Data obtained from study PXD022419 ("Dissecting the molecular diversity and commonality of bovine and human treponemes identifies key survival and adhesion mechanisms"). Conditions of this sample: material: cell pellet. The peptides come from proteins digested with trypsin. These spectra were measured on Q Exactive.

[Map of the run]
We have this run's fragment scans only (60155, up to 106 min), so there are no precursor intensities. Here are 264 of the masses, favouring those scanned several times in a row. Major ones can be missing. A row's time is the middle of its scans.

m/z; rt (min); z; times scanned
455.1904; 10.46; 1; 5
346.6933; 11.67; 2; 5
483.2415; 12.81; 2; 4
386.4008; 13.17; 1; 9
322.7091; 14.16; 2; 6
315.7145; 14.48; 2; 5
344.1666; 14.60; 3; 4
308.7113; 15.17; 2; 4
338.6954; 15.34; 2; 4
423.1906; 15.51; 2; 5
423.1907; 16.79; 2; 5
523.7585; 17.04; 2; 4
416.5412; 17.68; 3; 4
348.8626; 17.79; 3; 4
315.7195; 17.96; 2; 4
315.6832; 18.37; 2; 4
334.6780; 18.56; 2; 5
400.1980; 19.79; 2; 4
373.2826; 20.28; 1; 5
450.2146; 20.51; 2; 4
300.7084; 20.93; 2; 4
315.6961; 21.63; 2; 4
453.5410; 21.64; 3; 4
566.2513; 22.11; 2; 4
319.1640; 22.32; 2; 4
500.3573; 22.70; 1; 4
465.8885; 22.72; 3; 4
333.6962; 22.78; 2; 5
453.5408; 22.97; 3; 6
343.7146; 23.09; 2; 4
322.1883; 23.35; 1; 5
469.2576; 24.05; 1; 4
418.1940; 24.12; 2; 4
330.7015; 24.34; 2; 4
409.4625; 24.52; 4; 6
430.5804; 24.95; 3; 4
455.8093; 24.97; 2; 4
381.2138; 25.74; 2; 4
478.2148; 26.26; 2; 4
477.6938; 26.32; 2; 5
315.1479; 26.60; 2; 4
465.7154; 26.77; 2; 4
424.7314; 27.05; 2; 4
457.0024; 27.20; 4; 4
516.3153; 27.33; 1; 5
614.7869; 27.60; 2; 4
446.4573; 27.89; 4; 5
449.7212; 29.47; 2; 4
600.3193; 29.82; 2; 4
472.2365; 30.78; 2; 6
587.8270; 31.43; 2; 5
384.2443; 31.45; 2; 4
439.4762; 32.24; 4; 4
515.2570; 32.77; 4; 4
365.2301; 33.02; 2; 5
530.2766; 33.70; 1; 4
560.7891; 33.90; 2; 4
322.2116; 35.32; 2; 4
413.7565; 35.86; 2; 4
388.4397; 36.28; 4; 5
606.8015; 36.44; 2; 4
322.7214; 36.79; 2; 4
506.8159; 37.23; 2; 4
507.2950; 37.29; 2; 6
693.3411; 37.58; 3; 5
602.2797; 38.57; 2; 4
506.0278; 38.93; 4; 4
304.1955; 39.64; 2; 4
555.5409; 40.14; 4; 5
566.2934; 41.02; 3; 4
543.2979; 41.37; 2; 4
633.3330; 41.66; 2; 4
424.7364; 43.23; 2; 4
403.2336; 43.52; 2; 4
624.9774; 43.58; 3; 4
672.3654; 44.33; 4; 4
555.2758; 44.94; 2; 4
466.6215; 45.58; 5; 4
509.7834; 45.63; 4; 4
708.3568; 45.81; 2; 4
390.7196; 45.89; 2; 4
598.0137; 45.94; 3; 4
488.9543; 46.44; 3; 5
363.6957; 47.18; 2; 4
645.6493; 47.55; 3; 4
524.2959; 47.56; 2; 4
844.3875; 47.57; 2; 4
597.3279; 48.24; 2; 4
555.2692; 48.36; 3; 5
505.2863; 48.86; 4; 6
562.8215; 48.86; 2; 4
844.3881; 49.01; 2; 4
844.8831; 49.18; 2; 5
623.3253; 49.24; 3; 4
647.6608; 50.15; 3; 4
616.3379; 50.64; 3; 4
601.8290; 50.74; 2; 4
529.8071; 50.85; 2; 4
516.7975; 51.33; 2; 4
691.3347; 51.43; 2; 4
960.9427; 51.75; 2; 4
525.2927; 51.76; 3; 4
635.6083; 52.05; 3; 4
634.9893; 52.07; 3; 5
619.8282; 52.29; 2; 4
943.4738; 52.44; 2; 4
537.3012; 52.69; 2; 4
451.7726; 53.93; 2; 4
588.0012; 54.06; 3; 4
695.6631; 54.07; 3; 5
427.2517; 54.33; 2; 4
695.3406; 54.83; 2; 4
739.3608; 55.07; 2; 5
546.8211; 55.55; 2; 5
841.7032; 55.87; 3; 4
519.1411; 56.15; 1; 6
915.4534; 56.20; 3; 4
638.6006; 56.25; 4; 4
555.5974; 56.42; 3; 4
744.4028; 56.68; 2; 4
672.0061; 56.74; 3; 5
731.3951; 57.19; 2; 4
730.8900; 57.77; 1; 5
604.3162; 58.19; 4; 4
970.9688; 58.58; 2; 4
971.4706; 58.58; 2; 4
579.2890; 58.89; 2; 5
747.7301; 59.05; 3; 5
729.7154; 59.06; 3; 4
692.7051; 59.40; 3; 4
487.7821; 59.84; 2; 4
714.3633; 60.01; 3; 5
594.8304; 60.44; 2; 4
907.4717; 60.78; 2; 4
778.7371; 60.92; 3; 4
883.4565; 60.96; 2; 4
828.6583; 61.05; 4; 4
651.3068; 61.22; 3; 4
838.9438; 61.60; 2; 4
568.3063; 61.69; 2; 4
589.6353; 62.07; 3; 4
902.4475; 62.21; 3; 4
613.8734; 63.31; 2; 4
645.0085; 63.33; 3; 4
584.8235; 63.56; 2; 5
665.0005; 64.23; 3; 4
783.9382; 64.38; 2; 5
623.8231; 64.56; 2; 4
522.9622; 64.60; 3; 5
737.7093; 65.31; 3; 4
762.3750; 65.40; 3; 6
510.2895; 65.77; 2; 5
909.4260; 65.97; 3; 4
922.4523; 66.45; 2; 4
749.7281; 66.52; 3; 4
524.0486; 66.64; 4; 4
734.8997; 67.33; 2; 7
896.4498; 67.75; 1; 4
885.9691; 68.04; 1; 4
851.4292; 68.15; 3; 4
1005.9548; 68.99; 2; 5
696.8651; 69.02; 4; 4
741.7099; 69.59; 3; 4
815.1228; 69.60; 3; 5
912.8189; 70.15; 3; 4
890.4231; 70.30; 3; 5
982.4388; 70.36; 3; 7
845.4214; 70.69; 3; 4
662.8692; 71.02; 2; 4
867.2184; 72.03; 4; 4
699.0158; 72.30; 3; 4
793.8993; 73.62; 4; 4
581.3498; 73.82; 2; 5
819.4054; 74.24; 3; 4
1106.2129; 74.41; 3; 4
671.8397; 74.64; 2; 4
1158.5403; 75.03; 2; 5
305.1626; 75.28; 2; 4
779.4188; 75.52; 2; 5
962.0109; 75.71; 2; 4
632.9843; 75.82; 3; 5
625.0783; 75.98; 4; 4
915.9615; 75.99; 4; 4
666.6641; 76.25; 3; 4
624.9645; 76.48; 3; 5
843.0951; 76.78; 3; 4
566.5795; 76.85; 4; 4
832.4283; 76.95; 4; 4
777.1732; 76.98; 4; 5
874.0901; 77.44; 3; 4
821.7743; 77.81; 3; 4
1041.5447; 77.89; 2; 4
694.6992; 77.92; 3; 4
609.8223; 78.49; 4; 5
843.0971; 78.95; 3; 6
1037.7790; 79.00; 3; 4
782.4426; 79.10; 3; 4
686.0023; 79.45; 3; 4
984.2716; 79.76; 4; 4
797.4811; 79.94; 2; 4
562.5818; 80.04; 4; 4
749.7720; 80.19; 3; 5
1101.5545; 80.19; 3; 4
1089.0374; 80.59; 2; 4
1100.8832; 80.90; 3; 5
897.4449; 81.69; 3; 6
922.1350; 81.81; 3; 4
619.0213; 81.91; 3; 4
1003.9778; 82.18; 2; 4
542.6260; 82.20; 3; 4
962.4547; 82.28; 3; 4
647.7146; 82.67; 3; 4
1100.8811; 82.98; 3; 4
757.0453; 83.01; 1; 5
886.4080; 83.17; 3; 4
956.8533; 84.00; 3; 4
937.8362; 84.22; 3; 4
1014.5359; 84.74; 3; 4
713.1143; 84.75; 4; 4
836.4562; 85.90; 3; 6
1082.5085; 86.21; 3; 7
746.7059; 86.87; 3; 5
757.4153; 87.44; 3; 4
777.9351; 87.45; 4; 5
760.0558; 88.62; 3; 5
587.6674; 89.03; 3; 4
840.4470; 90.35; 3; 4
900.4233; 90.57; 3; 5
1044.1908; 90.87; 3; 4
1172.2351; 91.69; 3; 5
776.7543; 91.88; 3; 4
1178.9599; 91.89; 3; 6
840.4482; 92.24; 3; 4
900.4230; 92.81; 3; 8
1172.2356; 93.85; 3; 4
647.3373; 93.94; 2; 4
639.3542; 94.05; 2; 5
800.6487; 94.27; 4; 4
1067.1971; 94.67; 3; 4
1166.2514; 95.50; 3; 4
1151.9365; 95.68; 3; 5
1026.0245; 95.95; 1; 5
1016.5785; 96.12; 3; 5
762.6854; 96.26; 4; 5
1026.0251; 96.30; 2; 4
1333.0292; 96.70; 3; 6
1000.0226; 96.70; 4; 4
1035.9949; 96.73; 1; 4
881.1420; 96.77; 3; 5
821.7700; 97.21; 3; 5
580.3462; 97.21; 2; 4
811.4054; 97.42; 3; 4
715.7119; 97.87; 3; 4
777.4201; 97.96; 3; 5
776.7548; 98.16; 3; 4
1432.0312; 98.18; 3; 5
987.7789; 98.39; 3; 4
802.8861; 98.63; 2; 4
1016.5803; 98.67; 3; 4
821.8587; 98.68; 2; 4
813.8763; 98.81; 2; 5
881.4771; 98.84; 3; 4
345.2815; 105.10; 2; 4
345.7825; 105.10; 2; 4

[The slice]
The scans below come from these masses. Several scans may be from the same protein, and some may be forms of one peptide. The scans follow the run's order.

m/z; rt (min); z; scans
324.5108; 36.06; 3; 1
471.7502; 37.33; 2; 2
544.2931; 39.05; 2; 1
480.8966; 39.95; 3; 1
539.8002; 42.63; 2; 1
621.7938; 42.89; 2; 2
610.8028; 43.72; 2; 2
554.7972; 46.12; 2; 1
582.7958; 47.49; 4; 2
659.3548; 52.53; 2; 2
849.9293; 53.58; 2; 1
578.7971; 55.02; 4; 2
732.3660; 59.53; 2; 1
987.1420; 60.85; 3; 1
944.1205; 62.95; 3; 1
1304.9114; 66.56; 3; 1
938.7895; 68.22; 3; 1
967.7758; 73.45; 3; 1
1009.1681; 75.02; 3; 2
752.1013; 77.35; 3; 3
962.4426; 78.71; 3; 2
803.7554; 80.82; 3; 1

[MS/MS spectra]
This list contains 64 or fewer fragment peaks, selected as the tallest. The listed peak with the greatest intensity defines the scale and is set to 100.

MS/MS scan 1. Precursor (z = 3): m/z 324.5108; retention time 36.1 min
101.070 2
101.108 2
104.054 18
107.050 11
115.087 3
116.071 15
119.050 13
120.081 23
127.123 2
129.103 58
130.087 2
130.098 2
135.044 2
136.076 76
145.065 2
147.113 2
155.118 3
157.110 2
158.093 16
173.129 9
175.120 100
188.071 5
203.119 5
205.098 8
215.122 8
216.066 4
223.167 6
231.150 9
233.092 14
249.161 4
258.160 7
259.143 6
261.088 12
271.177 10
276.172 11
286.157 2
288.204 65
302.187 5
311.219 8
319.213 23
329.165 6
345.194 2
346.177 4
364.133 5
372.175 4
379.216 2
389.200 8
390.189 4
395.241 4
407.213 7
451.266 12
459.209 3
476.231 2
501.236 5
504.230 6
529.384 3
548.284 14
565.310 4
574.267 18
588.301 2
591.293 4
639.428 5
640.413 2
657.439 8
Candidate: KFMNYLR - confident
Assignments:
y1	175.12
y2	288.20
y3	451.27
y4	565.31
b2	276.17
b3	407.21
y1-18	157.11
y1-17	158.09
y2-17	271.18
y4-17	548.28
b2-18	258.16
b2-17	259.14
b3-18	389.20
b3-17	390.19
b4-17	504.23
a1	101.11
a3	379.22
immonium M	104.05
immonium F	120.08
immonium Y	136.08

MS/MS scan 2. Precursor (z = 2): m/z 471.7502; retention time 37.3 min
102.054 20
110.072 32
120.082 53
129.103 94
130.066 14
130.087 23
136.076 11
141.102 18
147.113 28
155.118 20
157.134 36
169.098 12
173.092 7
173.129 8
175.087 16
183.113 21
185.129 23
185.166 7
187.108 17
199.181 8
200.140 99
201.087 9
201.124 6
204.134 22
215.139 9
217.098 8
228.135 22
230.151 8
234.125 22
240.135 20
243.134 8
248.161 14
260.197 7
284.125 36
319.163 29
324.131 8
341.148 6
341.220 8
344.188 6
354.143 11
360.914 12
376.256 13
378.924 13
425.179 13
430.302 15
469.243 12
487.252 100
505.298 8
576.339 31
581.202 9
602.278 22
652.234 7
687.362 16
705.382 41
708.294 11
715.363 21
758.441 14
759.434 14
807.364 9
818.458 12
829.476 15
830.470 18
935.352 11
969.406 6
Candidate: unidentified
Seems to contain ions of: NFTDHAPADVIEAEKTK, 4+, precursor 472.24. Ions: y1 147.11, y2 248.16, y3 376.26, y4 505.30, y5 576.34, y6 705.38, y7 818.46, b9 969.41

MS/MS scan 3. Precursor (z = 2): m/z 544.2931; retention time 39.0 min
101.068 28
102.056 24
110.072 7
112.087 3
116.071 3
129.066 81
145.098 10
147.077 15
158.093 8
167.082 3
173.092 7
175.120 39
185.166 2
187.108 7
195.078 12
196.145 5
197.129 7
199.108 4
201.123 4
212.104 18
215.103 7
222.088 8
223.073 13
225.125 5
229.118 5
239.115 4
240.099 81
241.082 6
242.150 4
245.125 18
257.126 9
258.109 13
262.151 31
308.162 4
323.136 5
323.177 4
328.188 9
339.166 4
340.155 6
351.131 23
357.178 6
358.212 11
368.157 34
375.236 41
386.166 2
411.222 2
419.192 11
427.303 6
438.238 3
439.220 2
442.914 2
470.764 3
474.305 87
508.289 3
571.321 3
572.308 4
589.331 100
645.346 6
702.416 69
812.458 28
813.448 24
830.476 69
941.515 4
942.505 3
Candidate: EQQLDVLSR - confident
Assignments:
y1	175.12
y2	262.15
y3	375.24
y4	474.31
y5	589.33
y6	702.42
y7	830.48
b2	258.11
b3	386.17
y1-17	158.09
y2-17	245.13
y3-17	358.21
y5-18	571.32
y5-17	572.31
y7-18	812.46
y7-17	813.45
y8-17	941.52
y8-18^2	470.76
b2-18	240.10
b2-17	241.08
b3-18	368.16
a1	102.06
int(DV-28)	187.11
int(LS)	201.12
int(DV)	215.10
int(LD)	229.12
int(QL)	242.15
int(QQ)	257.13
int(LDV)	328.19
int(QLD)	357.18
immonium R-17	112.09

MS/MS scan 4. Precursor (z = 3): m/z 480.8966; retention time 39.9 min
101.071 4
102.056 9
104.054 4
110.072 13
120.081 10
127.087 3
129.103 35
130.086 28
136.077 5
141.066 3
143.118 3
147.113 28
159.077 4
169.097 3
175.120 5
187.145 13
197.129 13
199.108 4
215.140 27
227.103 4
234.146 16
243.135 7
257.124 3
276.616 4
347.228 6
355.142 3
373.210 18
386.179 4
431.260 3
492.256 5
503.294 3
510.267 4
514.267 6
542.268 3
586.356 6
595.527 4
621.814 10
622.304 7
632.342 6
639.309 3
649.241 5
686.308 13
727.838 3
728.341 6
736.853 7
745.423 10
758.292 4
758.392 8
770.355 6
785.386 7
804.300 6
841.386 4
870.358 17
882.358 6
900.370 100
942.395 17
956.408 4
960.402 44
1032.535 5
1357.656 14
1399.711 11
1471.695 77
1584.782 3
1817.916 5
Candidate: ELLEDAMEHPEK - confident
Assignments:
y1	147.11
y3	373.21
y4	510.27
y5	639.31
y6	770.36
y7	841.39
y8	956.41
b2	243.14
y1-18	129.10
y1-17	130.09
y4-18	492.26
a1	102.06
a2	215.14
immonium M	104.05
immonium H	110.07

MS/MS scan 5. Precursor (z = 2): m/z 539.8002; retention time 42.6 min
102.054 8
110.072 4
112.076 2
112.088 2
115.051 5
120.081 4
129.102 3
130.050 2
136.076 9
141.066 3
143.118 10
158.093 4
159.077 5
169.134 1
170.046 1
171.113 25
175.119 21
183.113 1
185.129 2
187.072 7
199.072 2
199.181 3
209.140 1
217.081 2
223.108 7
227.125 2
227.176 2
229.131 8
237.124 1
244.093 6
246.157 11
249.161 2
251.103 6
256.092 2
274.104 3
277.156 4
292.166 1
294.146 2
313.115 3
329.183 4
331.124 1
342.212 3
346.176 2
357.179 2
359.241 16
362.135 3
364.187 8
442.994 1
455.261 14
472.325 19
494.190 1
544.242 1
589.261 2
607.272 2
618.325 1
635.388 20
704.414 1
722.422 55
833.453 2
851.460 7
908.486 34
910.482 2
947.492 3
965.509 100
Candidate: LGGESYLIAR - confident
Assignments:
y1	175.12
y2	246.16
y3	359.24
y4	472.33
y5	635.39
y6	722.42
y7	851.46
y8	908.49
y9	965.51
b2	171.11
b4	357.18
b6	607.27
y1-17	158.09
y2-17	229.13
y3-17	342.21
y6-18	704.41
y9-18	947.49
b6-18	589.26
a2	143.12
a4	329.18
int(GG)	115.05
int(GE-28)	159.08
int(IA)	185.13
int(GE)	187.07
int(ES-18)	199.07
int(LI-28)	199.18
int(ES)	217.08
int(SY-28)	223.11
int(LI)	227.18
int(GGE)	244.09
int(YL-28)	249.16
int(SY)	251.10
int(GES-18)	256.09
int(GES)	274.10
int(YL)	277.16
int(GGES)	331.12
int(SYL-18)	346.18
int(SYL)	364.19
immonium E	102.05
immonium R-17	112.09
immonium Y	136.08

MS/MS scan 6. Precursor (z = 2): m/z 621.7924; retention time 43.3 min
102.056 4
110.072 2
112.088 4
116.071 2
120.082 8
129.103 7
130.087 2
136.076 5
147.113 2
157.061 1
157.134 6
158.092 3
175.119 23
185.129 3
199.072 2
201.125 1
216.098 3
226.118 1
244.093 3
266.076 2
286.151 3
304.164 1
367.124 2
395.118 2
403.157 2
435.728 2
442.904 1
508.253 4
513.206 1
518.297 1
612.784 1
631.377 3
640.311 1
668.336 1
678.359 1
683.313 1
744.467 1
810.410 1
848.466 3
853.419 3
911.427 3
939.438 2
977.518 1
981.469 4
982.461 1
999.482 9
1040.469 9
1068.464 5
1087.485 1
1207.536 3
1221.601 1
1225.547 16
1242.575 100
Candidate: NEEGIAVGFER with a sodium ion in place of a proton (+21.982 Da); the site is not settled - probable
Assignments:
y1	175.12
y2	304.16
y4	508.25
y6	678.36
y8	848.47
y9	999.48
b2	244.09
b3	395.12
b10	1068.46
y1-17	158.09
y2-18	286.15
y9-18	981.47
y9-17	982.46
a2	216.10
a3	367.12
a10	1040.47
p-18^2	612.78
p	1242.58
immonium E	102.06
immonium R-17	112.09
immonium F	120.08

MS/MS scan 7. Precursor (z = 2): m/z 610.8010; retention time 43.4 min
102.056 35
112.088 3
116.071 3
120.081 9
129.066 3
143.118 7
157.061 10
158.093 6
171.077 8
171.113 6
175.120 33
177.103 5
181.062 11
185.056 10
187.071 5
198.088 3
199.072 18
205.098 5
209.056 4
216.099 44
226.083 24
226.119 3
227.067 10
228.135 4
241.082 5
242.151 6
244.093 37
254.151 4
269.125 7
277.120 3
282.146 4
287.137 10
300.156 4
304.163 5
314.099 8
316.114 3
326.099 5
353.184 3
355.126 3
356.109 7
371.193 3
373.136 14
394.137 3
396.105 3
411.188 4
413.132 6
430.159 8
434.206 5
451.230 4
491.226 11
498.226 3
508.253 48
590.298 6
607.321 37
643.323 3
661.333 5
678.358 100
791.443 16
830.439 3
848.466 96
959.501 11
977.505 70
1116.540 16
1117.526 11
Relative to scan 6, the neutral mass is about 21.98 Da lighter. The peaks in common include scan 6's b2, y1, y2, y4, y6 and y8. Shifted by that mass: that scan's b3 to 373.14, y9 to 977.51.
Candidate: NEEGIAVGFER - confident
Assignments:
y1	175.12
y2	304.16
y3	451.23
y4	508.25
y5	607.32
y6	678.36
y7	791.44
y8	848.47
y9	977.51
b2	244.09
b3	373.14
b4	430.16
y1-17	158.09
y2-17	287.14
y3-17	434.21
y4-17	491.23
y5-17	590.30
y6-17	661.33
y9-18	959.50
b2-18	226.08
b2-17	227.07
b3-18	355.13
b3-17	356.11
b4-17	413.13
a2	216.10
int(GI-28)	143.12
int(GI)	171.11
int(GF-28)	177.10
int(EG)	187.07
int(GF)	205.10
int(AVG)	228.14
int(GIA)	242.15
int(FE)	277.12
int(EGI-18)	282.15
int(EGI)	300.16
int(EEG)	316.11
int(EGIA)	371.19
immonium E	102.06
immonium R-17	112.09
immonium F	120.08

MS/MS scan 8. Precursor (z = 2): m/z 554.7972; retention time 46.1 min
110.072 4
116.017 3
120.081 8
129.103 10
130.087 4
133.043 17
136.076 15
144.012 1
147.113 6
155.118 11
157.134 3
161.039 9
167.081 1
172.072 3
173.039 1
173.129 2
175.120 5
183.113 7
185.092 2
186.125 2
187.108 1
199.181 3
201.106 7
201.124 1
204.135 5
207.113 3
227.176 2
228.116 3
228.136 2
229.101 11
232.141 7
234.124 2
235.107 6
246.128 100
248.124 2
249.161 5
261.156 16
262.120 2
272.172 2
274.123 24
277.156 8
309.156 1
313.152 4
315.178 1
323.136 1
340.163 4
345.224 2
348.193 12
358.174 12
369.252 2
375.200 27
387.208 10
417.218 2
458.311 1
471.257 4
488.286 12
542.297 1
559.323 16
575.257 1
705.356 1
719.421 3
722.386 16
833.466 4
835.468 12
Candidate: C[Carbamidomethyl]LLYAINGGK - confident
Assignments:
y1	147.11
y2	204.14
y3	261.16
y4	375.20
y5	488.29
y6	559.32
y7	722.39
y8	835.47
b2	274.12
b3	387.21
y1-18	129.10
y1-17	130.09
y2-18	186.13
y2-17	187.11
y4-17	358.17
y5-17	471.26
y6-17	542.30
y7-17	705.36
a1	133.04
a2	246.13
int(NG)	172.07
int(LL-28)	199.18
int(YA-28)	207.11
int(LL)	227.18
int(IN)	228.14
int(YA)	235.11
int(LY-28)	249.16
int(LY)	277.16
int(LYA)	348.19
immonium Y	136.08
Further peaks fit a co-eluting peptide: M[Oxidation]ENFNLIGR, 2+, precursor 555.27. Ions: y1 175.12, y2 232.14, y3 345.22, y4 458.31, y6 719.42, y7 833.47

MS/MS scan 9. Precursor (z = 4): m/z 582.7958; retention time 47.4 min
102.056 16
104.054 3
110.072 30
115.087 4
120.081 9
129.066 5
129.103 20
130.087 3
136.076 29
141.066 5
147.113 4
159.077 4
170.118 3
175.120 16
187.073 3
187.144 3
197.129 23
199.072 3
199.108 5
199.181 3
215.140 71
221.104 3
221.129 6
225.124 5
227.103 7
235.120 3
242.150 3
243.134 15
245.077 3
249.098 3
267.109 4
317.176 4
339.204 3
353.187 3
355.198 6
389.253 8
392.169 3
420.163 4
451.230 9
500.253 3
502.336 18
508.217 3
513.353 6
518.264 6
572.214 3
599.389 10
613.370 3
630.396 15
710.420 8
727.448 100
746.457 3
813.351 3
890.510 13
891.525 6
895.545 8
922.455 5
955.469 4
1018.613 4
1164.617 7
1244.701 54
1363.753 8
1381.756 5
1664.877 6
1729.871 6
Candidate: ELLEDAM[Oxidation]EHPEKYPQLTIR - confident
Assignments:
y1	175.12
y3	389.25
y4	502.34
y5	630.40
y6	727.45
y7	890.51
y8	1018.61
y10	1244.70
y11	1381.76
y15^2	922.46
b2	243.13
y5-17	613.37
y6-17	710.42
y11-18	1363.75
y14-64	1664.88
b2-18	225.12
a1	102.06
a2	215.14
int(DA-28)	159.08
int(DA)	187.07
int(PE-28)	199.11
int(PE)	227.10
int(HP)	235.12
int(QL)	242.15
int(ED)	245.08
int(EH-18)	249.10
int(EH)	267.11
int(PQL)	339.20
int(PEK)	355.20
int(PEKY)	518.26
immonium M	104.05
immonium H	110.07
immonium Y	136.08

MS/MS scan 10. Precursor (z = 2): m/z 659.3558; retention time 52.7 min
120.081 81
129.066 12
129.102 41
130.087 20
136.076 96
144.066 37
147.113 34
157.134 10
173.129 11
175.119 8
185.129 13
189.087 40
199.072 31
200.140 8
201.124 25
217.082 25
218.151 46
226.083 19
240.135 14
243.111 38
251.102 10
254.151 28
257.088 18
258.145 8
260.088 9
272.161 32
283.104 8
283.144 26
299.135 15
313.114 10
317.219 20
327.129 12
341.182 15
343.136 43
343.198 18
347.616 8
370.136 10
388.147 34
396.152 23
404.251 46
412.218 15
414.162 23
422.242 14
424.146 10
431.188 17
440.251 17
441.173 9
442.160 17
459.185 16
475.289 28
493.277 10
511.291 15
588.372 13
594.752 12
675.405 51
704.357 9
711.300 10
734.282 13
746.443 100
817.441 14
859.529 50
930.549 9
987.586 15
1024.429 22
Candidate: DTNGAIASLASVAK - confident
Assignments:
y1	147.11
y2	218.15
y3	317.22
y4	404.25
y5	475.29
y6	588.37
y7	675.41
y8	746.44
y9	859.53
y11	987.59
b2	217.08
b4	388.15
b5	459.19
y1-18	129.10
y1-17	130.09
y2-18	200.14
y2-17	201.12
b2-18	199.07
b3-18	313.11
b4-18	370.14
b5-18	441.17
b5-17	442.16
a2	189.09
a5	431.19
int(GA)	129.07
int(AI-28)	157.13
int(AI)	185.13
int(ASV-18)	240.14
int(NGA)	243.11
int(IAS-18)	254.15
int(ASV)	258.15
int(IAS)	272.16
int(AIAS)	343.20

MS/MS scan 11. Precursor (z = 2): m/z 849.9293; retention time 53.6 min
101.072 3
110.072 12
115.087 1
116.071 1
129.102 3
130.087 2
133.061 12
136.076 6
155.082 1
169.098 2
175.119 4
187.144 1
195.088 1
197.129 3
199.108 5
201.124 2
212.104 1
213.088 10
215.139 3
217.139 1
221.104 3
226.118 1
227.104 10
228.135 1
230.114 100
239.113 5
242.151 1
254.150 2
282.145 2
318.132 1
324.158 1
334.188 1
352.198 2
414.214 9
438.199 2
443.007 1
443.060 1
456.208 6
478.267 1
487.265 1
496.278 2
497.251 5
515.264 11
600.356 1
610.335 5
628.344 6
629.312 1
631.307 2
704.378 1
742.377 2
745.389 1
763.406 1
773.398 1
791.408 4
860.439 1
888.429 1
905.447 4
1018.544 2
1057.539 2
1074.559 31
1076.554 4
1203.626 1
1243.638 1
Candidate: YLHTLYNLGPAPEPN - confident
Assignments:
y1	133.06
y2	230.11
y4	456.21
b3	414.21
b4	515.26
b5	628.34
b6	791.41
b7	905.45
b8	1018.54
b11	1243.64
y2-18	212.10
y2-17	213.09
y4-18	438.20
b4-18	497.25
b5-18	610.34
b6-18	773.40
b7-17	888.43
b9-18	1057.54
a4	487.27
int(GP)	155.08
int(PA)	169.10
int(TL-28)	187.14
int(TL-18)	197.13
int(PE-28)	199.11
int(TL)	215.14
int(HT-18)	221.10
int(GPA)	226.12
int(PE)	227.10
int(NL)	228.14
int(HT)	239.11
int(LHT-18)	334.19
int(LHT)	352.20
immonium H	110.07
immonium Y	136.08

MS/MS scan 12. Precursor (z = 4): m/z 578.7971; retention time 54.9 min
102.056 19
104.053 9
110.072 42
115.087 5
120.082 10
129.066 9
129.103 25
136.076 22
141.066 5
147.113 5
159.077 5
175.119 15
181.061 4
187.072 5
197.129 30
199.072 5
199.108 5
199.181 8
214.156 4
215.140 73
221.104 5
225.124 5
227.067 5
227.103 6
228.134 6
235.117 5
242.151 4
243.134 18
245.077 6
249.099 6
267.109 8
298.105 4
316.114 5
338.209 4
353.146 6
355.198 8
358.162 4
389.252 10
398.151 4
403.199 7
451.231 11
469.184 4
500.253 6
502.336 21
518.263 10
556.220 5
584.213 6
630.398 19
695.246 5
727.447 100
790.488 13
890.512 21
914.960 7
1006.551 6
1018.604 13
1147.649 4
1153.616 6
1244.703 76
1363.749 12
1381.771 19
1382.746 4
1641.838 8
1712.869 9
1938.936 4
Relative to scan 9, this peptide measures about 15.99 Da lighter. The peaks in common include scan 9's y3, y4, y5, y6, y7, y8, y10 and y11.
Candidate: ELLEDAMEHPEKYPQLTIR - confident
Assignments:
y1	175.12
y3	389.25
y4	502.34
y5	630.40
y6	727.45
y7	890.51
y8	1018.60
y9	1147.65
y10	1244.70
y11	1381.77
y13	1641.84
y14	1712.87
y17^4	518.26
b2	243.13
y11-18	1363.75
y16-18	1938.94
b2-18	225.12
b3-18	338.21
a1	102.06
a2	215.14
int(DA-28)	159.08
int(DA)	187.07
int(PE-28)	199.11
int(QL-28)	214.16
int(ED-18)	227.07
int(PE)	227.10
int(HP)	235.12
int(QL)	242.15
int(ED)	245.08
int(EH-18)	249.10
int(EH)	267.11
int(EDA-18)	298.11
int(EDA)	316.11
int(PEK)	355.20
int(LED)	358.16
int(MEH)	398.15
int(AMEH)	469.18
immonium M	104.05
immonium H	110.07
immonium Y	136.08

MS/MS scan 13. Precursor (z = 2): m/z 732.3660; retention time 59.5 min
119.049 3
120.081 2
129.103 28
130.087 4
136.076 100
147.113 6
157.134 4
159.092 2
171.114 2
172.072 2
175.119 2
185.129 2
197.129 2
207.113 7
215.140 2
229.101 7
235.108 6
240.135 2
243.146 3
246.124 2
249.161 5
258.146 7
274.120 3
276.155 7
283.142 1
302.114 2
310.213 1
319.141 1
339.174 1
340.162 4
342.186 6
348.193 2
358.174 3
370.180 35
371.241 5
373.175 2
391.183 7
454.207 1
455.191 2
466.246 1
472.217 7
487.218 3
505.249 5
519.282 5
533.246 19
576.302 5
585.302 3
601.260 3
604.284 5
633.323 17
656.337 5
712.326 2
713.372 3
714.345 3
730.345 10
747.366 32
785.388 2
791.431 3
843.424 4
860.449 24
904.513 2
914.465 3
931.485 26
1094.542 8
Candidate: C[Pyro-carbamidomethyl]LLYAINGGKDEK - likely
Assignments:
y1	147.11
y2	276.16
y3	391.18
y4	519.28
y5	576.30
y6	633.32
y7	747.37
y8	860.45
y9	931.49
y9^2	466.25
y10	1094.54
b3	370.18
b4	533.25
b5	604.28
y1-18	129.10
y1-17	130.09
y2-18	258.15
y3-18	373.18
y7-17	730.35
y8-17	843.42
y9-17	914.47
a2	229.10
a3	342.19
a4	505.25
int(AI-28)	157.13
int(NG)	172.07
int(AI)	185.13
int(YA-28)	207.11
int(YA)	235.11
int(GGK)	243.15
int(LYA)	348.19
int(GGKD)	358.17
immonium Y	136.08

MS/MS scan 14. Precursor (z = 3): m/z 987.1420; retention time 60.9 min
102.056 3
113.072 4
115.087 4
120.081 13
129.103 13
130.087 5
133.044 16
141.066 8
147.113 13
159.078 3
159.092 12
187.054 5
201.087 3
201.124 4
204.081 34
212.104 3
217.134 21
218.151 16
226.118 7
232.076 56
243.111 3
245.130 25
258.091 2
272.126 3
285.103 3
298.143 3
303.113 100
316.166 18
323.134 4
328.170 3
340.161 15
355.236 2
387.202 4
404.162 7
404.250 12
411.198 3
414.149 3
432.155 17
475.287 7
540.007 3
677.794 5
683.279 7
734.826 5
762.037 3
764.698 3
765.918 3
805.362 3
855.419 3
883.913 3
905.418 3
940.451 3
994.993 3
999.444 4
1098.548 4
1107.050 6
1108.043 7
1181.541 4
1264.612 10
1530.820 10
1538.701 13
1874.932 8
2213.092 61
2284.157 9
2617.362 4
Compared with scan 10, this peptide measures about 1641.71 Da heavier. Shared peaks include scan 10's y1, y2, y4 and y5.
Candidate: C[Carbamidomethyl]AAEPFAPGANPMN[Deamidated]GRDTNGAIASLASVAK - probable
Assignments:
y1	147.11
y2	218.15
y4	404.25
y5	475.29
y16	1530.82
y16^2	765.92
y23	2213.09
y23^2	1107.05
y24	2284.16
y26^2	1264.61
b2	232.08
b3	303.11
b4	432.16
y1-18	129.10
y1-17	130.09
y2-17	201.12
y23-17^2	1098.55
b3-18	285.10
b4-18	414.15
a1	133.04
a2	204.08
a4	404.16
int(AS-18)	141.07
int(AS)	159.08
int(AE)	201.09
int(NP)	212.10
int(PF-28)	217.13
int(APG)	226.12
int(GAN)	243.11
int(PF)	245.13
int(AAE)	272.13
int(PFA)	316.17
int(PGAN)	340.16
immonium E	102.06
immonium F	120.08

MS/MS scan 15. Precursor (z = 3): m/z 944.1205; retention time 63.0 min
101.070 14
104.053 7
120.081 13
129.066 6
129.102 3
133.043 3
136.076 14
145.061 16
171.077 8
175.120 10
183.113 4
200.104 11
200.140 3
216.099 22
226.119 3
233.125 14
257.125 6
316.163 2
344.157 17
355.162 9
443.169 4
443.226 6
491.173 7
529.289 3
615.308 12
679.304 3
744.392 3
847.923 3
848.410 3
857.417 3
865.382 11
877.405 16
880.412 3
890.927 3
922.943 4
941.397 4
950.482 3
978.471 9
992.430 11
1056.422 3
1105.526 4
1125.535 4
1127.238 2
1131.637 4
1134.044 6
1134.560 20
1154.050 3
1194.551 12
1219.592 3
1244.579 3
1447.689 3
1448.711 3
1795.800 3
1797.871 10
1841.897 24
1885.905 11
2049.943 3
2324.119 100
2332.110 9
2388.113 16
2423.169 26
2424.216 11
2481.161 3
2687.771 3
Candidate: SGAQVGPAFRPITSEYLDFDEVM[Oxidation]ER - probable
Assignments:
y1	175.12
y5	679.30
y7	941.40
y8	1056.42
y20	2388.11
y20^2	1194.55
b2	145.06
b3	216.10
b4	344.16
b5	443.23
y5-64	615.31
y7-64	877.41
y8-64	992.43
y20-64	2324.12
a4	316.16
int(GPA)	226.12
int(GAQ)	257.13
immonium Q	101.07
immonium M	104.05
immonium F	120.08
immonium Y	136.08

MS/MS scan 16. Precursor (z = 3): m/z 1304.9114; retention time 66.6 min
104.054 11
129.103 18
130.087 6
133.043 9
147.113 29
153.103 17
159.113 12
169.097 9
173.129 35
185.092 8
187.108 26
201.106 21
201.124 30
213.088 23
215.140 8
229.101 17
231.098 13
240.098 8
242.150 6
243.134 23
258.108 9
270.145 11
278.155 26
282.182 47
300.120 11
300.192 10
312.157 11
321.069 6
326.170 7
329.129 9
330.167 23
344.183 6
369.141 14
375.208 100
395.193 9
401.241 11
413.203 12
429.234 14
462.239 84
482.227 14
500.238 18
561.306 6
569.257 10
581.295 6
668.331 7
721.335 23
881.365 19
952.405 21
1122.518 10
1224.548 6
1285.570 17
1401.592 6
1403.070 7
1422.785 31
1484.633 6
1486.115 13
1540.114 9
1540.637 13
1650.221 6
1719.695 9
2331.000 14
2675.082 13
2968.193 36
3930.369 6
Candidate: VSIETSSIQYENDDLMRPDFGDDYGIAC[Carbamidomethyl]C[Carbamidomethyl]VSPMK - probable
Assignments:
y1	147.11
y2	278.16
y3	375.21
y4	462.24
y5	561.31
y6	721.34
y7	881.37
y8	952.41
y10	1122.52
y11	1285.57
y15	1719.70
y24^2	1403.07
y25	2968.19
y25^2	1484.63
b2	187.11
b3	300.19
b4	429.23
y1-18	129.10
y1-17	130.09
y26-17^2	1540.11
b2-18	169.10
b3-18	282.18
a2	159.11
a4	401.24
int(SI-28)	173.13
int(SP)	185.09
int(PM-28)	201.11
int(SI)	201.12
int(PD)	213.09
int(IE-28)	215.14
int(PM)	229.10
int(ET)	231.10
int(IQ)	242.15
int(IE)	243.13
int(SIE-18)	312.16
int(C[Carbamidomethyl]C[Carbamidomethyl])	321.07
int(IET-18)	326.17
int(SIE)	330.17
int(IET)	344.18
immonium M	104.05
immonium C(cam)	133.04

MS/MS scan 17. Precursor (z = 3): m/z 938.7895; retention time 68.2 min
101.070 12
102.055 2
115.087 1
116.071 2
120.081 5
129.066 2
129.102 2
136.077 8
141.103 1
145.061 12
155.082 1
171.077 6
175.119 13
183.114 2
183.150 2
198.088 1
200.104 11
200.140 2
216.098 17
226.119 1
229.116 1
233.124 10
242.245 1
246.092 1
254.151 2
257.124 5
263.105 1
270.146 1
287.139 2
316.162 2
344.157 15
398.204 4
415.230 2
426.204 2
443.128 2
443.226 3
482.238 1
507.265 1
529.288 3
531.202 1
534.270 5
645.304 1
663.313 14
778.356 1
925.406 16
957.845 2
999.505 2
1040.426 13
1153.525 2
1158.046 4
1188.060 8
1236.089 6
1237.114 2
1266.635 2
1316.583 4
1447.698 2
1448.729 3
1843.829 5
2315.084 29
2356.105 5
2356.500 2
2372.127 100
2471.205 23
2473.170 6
Relative to scan 15, this peptide measures about 15.99 Da lighter. Shared peaks include scan 15's b2, b3, b4, b5 and y1. Shifted by that mass: scan 15's y5 to 663.31, y7 to 925.41, y8 to 1040.43, y20 to 2372.13.
Candidate: SGAQVGPAFRPITSEYLDFDEVMER - confident
Assignments:
y1	175.12
y4	534.27
y5	663.31
y7	925.41
y8	1040.43
y9	1153.53
y10	1316.58
y15	1843.83
y19	2315.08
y19^2	1158.05
y20	2372.13
y21	2471.21
y21^2	1236.09
b2	145.06
b3	216.10
b4	344.16
b5	443.23
y2-17	287.14
y5-18	645.30
b3-18	198.09
b5-17	426.20
b6-18	482.24
a4	316.16
a5	415.23
int(GA)	129.07
int(GP)	155.08
int(AQ)	200.10
int(GPA)	226.12
int(LD)	229.12
int(VGP)	254.15
int(GAQ)	257.12
immonium Q	101.07
immonium E	102.06
immonium F	120.08
immonium Y	136.08

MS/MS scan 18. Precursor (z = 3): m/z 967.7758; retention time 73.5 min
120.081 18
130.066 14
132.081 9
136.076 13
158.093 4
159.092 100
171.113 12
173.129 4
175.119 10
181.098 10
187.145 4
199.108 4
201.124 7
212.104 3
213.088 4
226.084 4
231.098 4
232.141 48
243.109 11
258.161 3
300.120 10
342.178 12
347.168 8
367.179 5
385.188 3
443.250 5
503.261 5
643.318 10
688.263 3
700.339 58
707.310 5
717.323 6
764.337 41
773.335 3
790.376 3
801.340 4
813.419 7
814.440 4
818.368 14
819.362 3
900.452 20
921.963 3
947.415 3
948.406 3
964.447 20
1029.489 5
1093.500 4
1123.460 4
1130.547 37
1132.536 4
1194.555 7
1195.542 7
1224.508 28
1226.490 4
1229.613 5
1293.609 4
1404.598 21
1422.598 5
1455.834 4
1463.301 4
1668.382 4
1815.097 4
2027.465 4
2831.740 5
Candidate: TPDYNNLFSGDPTWVTESIGGM[Oxidation]GVDGR - confident
Assignments:
y1	175.12
y2	232.14
y3	347.17
y5	503.26
y7	707.31
y8	764.34
y10	964.45
y11	1093.50
y12	1194.56
y13	1293.61
b2	199.11
b7	818.37
b11	1224.51
b13	1422.60
y1-17	158.09
y7-64	643.32
y8-64	700.34
y9-64	813.42
y10-64	900.45
y12-64	1130.55
y13-64	1229.61
b2-18	181.10
b6-17	688.26
b7-17	801.34
b8-18	947.42
b8-17	948.41
b13-18	1404.60
a2	171.11
a7	790.38
int(VT-28)	173.13
int(VT)	201.12
int(PD)	213.09
int(TE)	231.10
int(NNL)	342.18
int(PTW-18)	367.18
int(PTW)	385.19
int(PDYNNL)	717.32
immonium F	120.08
immonium Y	136.08
immonium W	159.09

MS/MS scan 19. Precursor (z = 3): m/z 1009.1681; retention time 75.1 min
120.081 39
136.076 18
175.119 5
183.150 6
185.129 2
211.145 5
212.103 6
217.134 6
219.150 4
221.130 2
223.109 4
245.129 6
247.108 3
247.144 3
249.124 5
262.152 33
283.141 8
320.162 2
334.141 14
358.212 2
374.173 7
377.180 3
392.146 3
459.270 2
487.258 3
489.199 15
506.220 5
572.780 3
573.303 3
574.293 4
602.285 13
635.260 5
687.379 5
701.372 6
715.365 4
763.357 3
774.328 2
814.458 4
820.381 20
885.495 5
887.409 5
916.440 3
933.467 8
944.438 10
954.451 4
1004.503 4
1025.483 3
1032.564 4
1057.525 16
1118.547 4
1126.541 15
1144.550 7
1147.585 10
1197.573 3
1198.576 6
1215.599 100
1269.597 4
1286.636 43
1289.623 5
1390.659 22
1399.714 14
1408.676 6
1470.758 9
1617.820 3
Candidate: LPFEDIGDGISYTFAIAPNALGKEEDSR - confident
Assignments:
y1	175.12
y2	262.15
y3	377.18
y4	506.22
y5	635.26
y6	763.36
y7	820.38
y8	933.47
y9	1004.50
y10	1118.55
y11	1215.60
y12	1286.64
y13	1399.71
y14	1470.76
y15	1617.82
b2	211.15
b3	358.21
b4	487.26
b5	602.29
b6	715.37
b8	887.41
b9	944.44
b10	1057.53
b11	1144.55
b13	1408.68
y2-17	245.13
y4-17	489.20
y8-17	916.44
y11-18	1197.57
y11-17	1198.58
y12-17	1269.60
b11-18	1126.54
b12-18	1289.62
b13-18	1390.66
a2	183.15
int(AI)	185.13
int(PN)	212.10
int(TF-28)	221.13
int(TF)	249.12
int(APN)	283.14
int(TFA)	320.16
int(PFE)	374.17
int(FED)	392.15
immonium F	120.08
immonium Y	136.08
Further peaks fit a co-eluting peptide: FVAETMLSEMQNAGSGNIDFAIQNAGGVR, 3+, precursor 1009.82. Ions: b2 247.14, y5 459.27, y7 701.37, y8 814.46, y9 885.50, y10 1032.56, y11 1147.59

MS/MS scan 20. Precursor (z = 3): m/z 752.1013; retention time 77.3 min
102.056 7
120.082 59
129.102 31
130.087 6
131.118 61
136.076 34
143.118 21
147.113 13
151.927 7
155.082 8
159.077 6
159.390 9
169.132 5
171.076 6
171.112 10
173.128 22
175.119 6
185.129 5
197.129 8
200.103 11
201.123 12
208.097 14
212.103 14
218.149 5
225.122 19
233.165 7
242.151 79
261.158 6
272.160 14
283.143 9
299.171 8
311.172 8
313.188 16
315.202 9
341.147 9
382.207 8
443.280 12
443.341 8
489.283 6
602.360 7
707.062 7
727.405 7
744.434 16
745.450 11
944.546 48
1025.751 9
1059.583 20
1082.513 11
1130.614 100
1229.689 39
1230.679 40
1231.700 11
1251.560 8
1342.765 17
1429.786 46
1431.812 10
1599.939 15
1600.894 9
Candidate: IQATGIAGLSIVADSLAAIRDAK - confident
Assignments:
y1	147.11
y2	218.15
y4	489.28
y5	602.36
y7	744.43
y9	944.55
y10	1059.58
y11	1130.61
y12	1229.69
y13	1342.77
y14	1429.79
b2	242.15
b3	313.19
y1-18	129.10
y1-17	130.09
y2-17	201.12
y7-17	727.41
b2-17	225.12
int(GI-28)	143.12
int(TG)	159.08
int(GI)	171.11
int(IA)	185.13
int(QA)	200.10
int(TGI)	272.16
int(GIAG)	299.17

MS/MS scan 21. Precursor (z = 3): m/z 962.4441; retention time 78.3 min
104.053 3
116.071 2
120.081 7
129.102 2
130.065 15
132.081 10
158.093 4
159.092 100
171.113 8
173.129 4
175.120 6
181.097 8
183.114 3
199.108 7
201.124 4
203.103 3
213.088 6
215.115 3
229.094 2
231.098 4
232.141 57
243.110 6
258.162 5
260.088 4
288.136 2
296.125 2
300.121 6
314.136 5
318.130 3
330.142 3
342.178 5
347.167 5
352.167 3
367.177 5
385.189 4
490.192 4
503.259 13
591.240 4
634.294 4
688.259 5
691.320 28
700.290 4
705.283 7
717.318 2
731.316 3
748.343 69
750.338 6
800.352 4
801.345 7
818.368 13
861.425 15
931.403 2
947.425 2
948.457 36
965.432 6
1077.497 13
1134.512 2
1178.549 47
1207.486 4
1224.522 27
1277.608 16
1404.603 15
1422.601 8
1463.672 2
Relative to scan 18, the neutral mass is about 16.00 Da lighter. Recurring here: that scan's b2, b7, b11, b13, y1, y2, y3 and y5. Moved by the same mass: scan 18's y7 to 691.32, y8 to 748.34, y10 to 948.46, y11 to 1077.50, y12 to 1178.55.
Candidate: TPDYNNLFSGDPTWVTESIGGMGVDGR - confident
Assignments:
y1	175.12
y2	232.14
y3	347.17
y5	503.26
y6	634.29
y7	691.32
y8	748.34
y9	861.43
y10	948.46
y11	1077.50
y12	1178.55
y13	1277.61
y14	1463.67
b2	199.11
b3	314.14
b5	591.24
b6	705.28
b7	818.37
b8	965.43
b11	1224.52
b13	1422.60
y1-17	158.09
y2-17	215.12
y3-17	330.14
y8-17	731.32
b2-18	181.10
b3-18	296.13
b6-17	688.26
b7-18	800.35
b7-17	801.35
b8-18	947.43
b11-17	1207.49
b13-18	1404.60
a2	171.11
int(VT-28)	173.13
int(VT-18)	183.11
int(VT)	201.12
int(TE-28)	203.10
int(PD)	213.09
int(NN)	229.09
int(TE)	231.10
int(SGD)	260.09
int(TW)	288.14
int(TES-18)	300.12
int(TES)	318.13
int(NNL)	342.18
int(PTW-18)	367.18
int(PTW)	385.19
int(PDYN)	490.19
int(PDYNNL)	717.32
immonium M	104.05
immonium F	120.08
immonium W	159.09

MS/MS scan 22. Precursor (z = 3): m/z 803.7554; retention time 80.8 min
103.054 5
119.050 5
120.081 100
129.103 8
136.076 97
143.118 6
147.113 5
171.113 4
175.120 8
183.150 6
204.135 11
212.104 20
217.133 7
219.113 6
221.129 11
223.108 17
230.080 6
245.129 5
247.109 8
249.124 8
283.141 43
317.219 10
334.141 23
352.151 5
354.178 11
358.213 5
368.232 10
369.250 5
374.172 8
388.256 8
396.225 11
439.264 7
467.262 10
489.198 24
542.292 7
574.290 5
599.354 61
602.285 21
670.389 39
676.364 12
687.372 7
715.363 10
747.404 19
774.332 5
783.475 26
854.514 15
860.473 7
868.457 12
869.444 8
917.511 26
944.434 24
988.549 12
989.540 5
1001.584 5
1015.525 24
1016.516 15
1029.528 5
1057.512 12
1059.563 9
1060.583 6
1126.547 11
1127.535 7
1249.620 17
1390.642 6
Compared with scan 19, this peptide measures about 616.24 Da lighter. Recurring here: that scan's b3, b5, b6, b9 and b10. Shifted by that mass: scan 19's y9 to 388.26 (y4 here), y11 to 599.35 (y6 here), y12 to 670.39 (y7 here), y13 to 783.48 (y8 here), y14 to 854.51 (y9 here).
Candidate: LPFEDIGDGISYTFAIAPNALGK - confident
Assignments:
y1	147.11
y2	204.14
y3	317.22
y4	388.26
y6	599.35
y7	670.39
y8	783.48
y9	854.51
y10	1001.58
b3	358.21
b5	602.29
b6	715.36
b9	944.43
b10	1057.51
y1-18	129.10
b11-18	1126.55
b13-18	1390.64
a2	183.15
a5	574.29
a6	687.37
a10	1029.53
int(IG-28)	143.12
int(IG)	171.11
int(PN)	212.10
int(PF-28)	217.13
int(FA)	219.11
int(TF-28)	221.13
int(PF)	245.13
int(TF)	249.12
int(APN)	283.14
int(SYT-18)	334.14
int(SYT)	352.15
int(APNA)	354.18
int(PFE)	374.17
int(IAPN)	396.23
int(PFED)	489.20
immonium F	120.08
immonium Y	136.08
Further peaks fit a co-eluting peptide: KANIDPSAAFYAVAAGIAATESLR, 3+, precursor 803.10. Ions: y1 175.12, b5 542.29, y6 676.36, y7 747.40, b9 868.46, y9 917.51, y10 988.55, b10 1015.53, b12 1249.62

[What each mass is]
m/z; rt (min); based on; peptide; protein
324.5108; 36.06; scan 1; KFMNYLR; pflB
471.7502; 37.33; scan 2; no label; -
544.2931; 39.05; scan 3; EQQLDVLSR; pflB
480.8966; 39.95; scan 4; ELLEDAMEHPEK; pflB
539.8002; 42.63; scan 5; LGGESYLIAR; Uncharacterized protein (A0A0B7GT74)
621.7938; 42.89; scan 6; NEEGIAVGFER with a sodium ion in place of a proton (+21.982 Da) (unlocalised); pflB
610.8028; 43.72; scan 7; NEEGIAVGFER; pflB
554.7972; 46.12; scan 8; C[Carbamidomethyl]LLYAINGGK; pflB
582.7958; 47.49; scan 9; ELLEDAM[Oxidation]EHPEKYPQLTIR; pflB
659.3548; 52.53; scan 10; DTNGAIASLASVAK; pflB
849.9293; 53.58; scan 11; YLHTLYNLGPAPEPN; pflB
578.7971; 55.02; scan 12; ELLEDAMEHPEKYPQLTIR; pflB
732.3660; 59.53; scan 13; C[Pyro-carbamidomethyl]LLYAINGGKDEK (uncertain); pflB, if the peptide is right
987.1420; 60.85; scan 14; C[Carbamidomethyl]AAEPFAPGANPMN[Deamidated]GRDTNGAIASLASVAK; pflB
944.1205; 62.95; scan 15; SGAQVGPAFRPITSEYLDFDEVM[Oxidation]ER; pflB
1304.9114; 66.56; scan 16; VSIETSSIQYENDDLMRPDFGDDYGIAC[Carbamidomethyl]C[Carbamidomethyl]VSPMK; pflB
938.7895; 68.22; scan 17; SGAQVGPAFRPITSEYLDFDEVMER; pflB
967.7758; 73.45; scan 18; TPDYNNLFSGDPTWVTESIGGM[Oxidation]GVDGR; pflB
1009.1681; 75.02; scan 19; LPFEDIGDGISYTFAIAPNALGKEEDSR; pflB
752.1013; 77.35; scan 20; IQATGIAGLSIVADSLAAIRDAK; pflB
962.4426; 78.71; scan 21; TPDYNNLFSGDPTWVTESIGGMGVDGR; pflB
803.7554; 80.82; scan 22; LPFEDIGDGISYTFAIAPNALGK; pflB

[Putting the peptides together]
- Scans 1, 3, 4, 6, 7, 8, 9, 10, 11, 12, 14, 15, 16, 17, 18, 19, 20, 21 and 22: 15 peptides of Formate acetyltransferase (pflB, A0AAE6IX37, Treponema phagedenis). These scans cover residues 312-338, 348-362, 382-415, 432-441, 445-469, 512-534, 540-550, 574-580, 615-672, 700-718 and 732-740 of its 746 residues. Scan 13 may belong here too.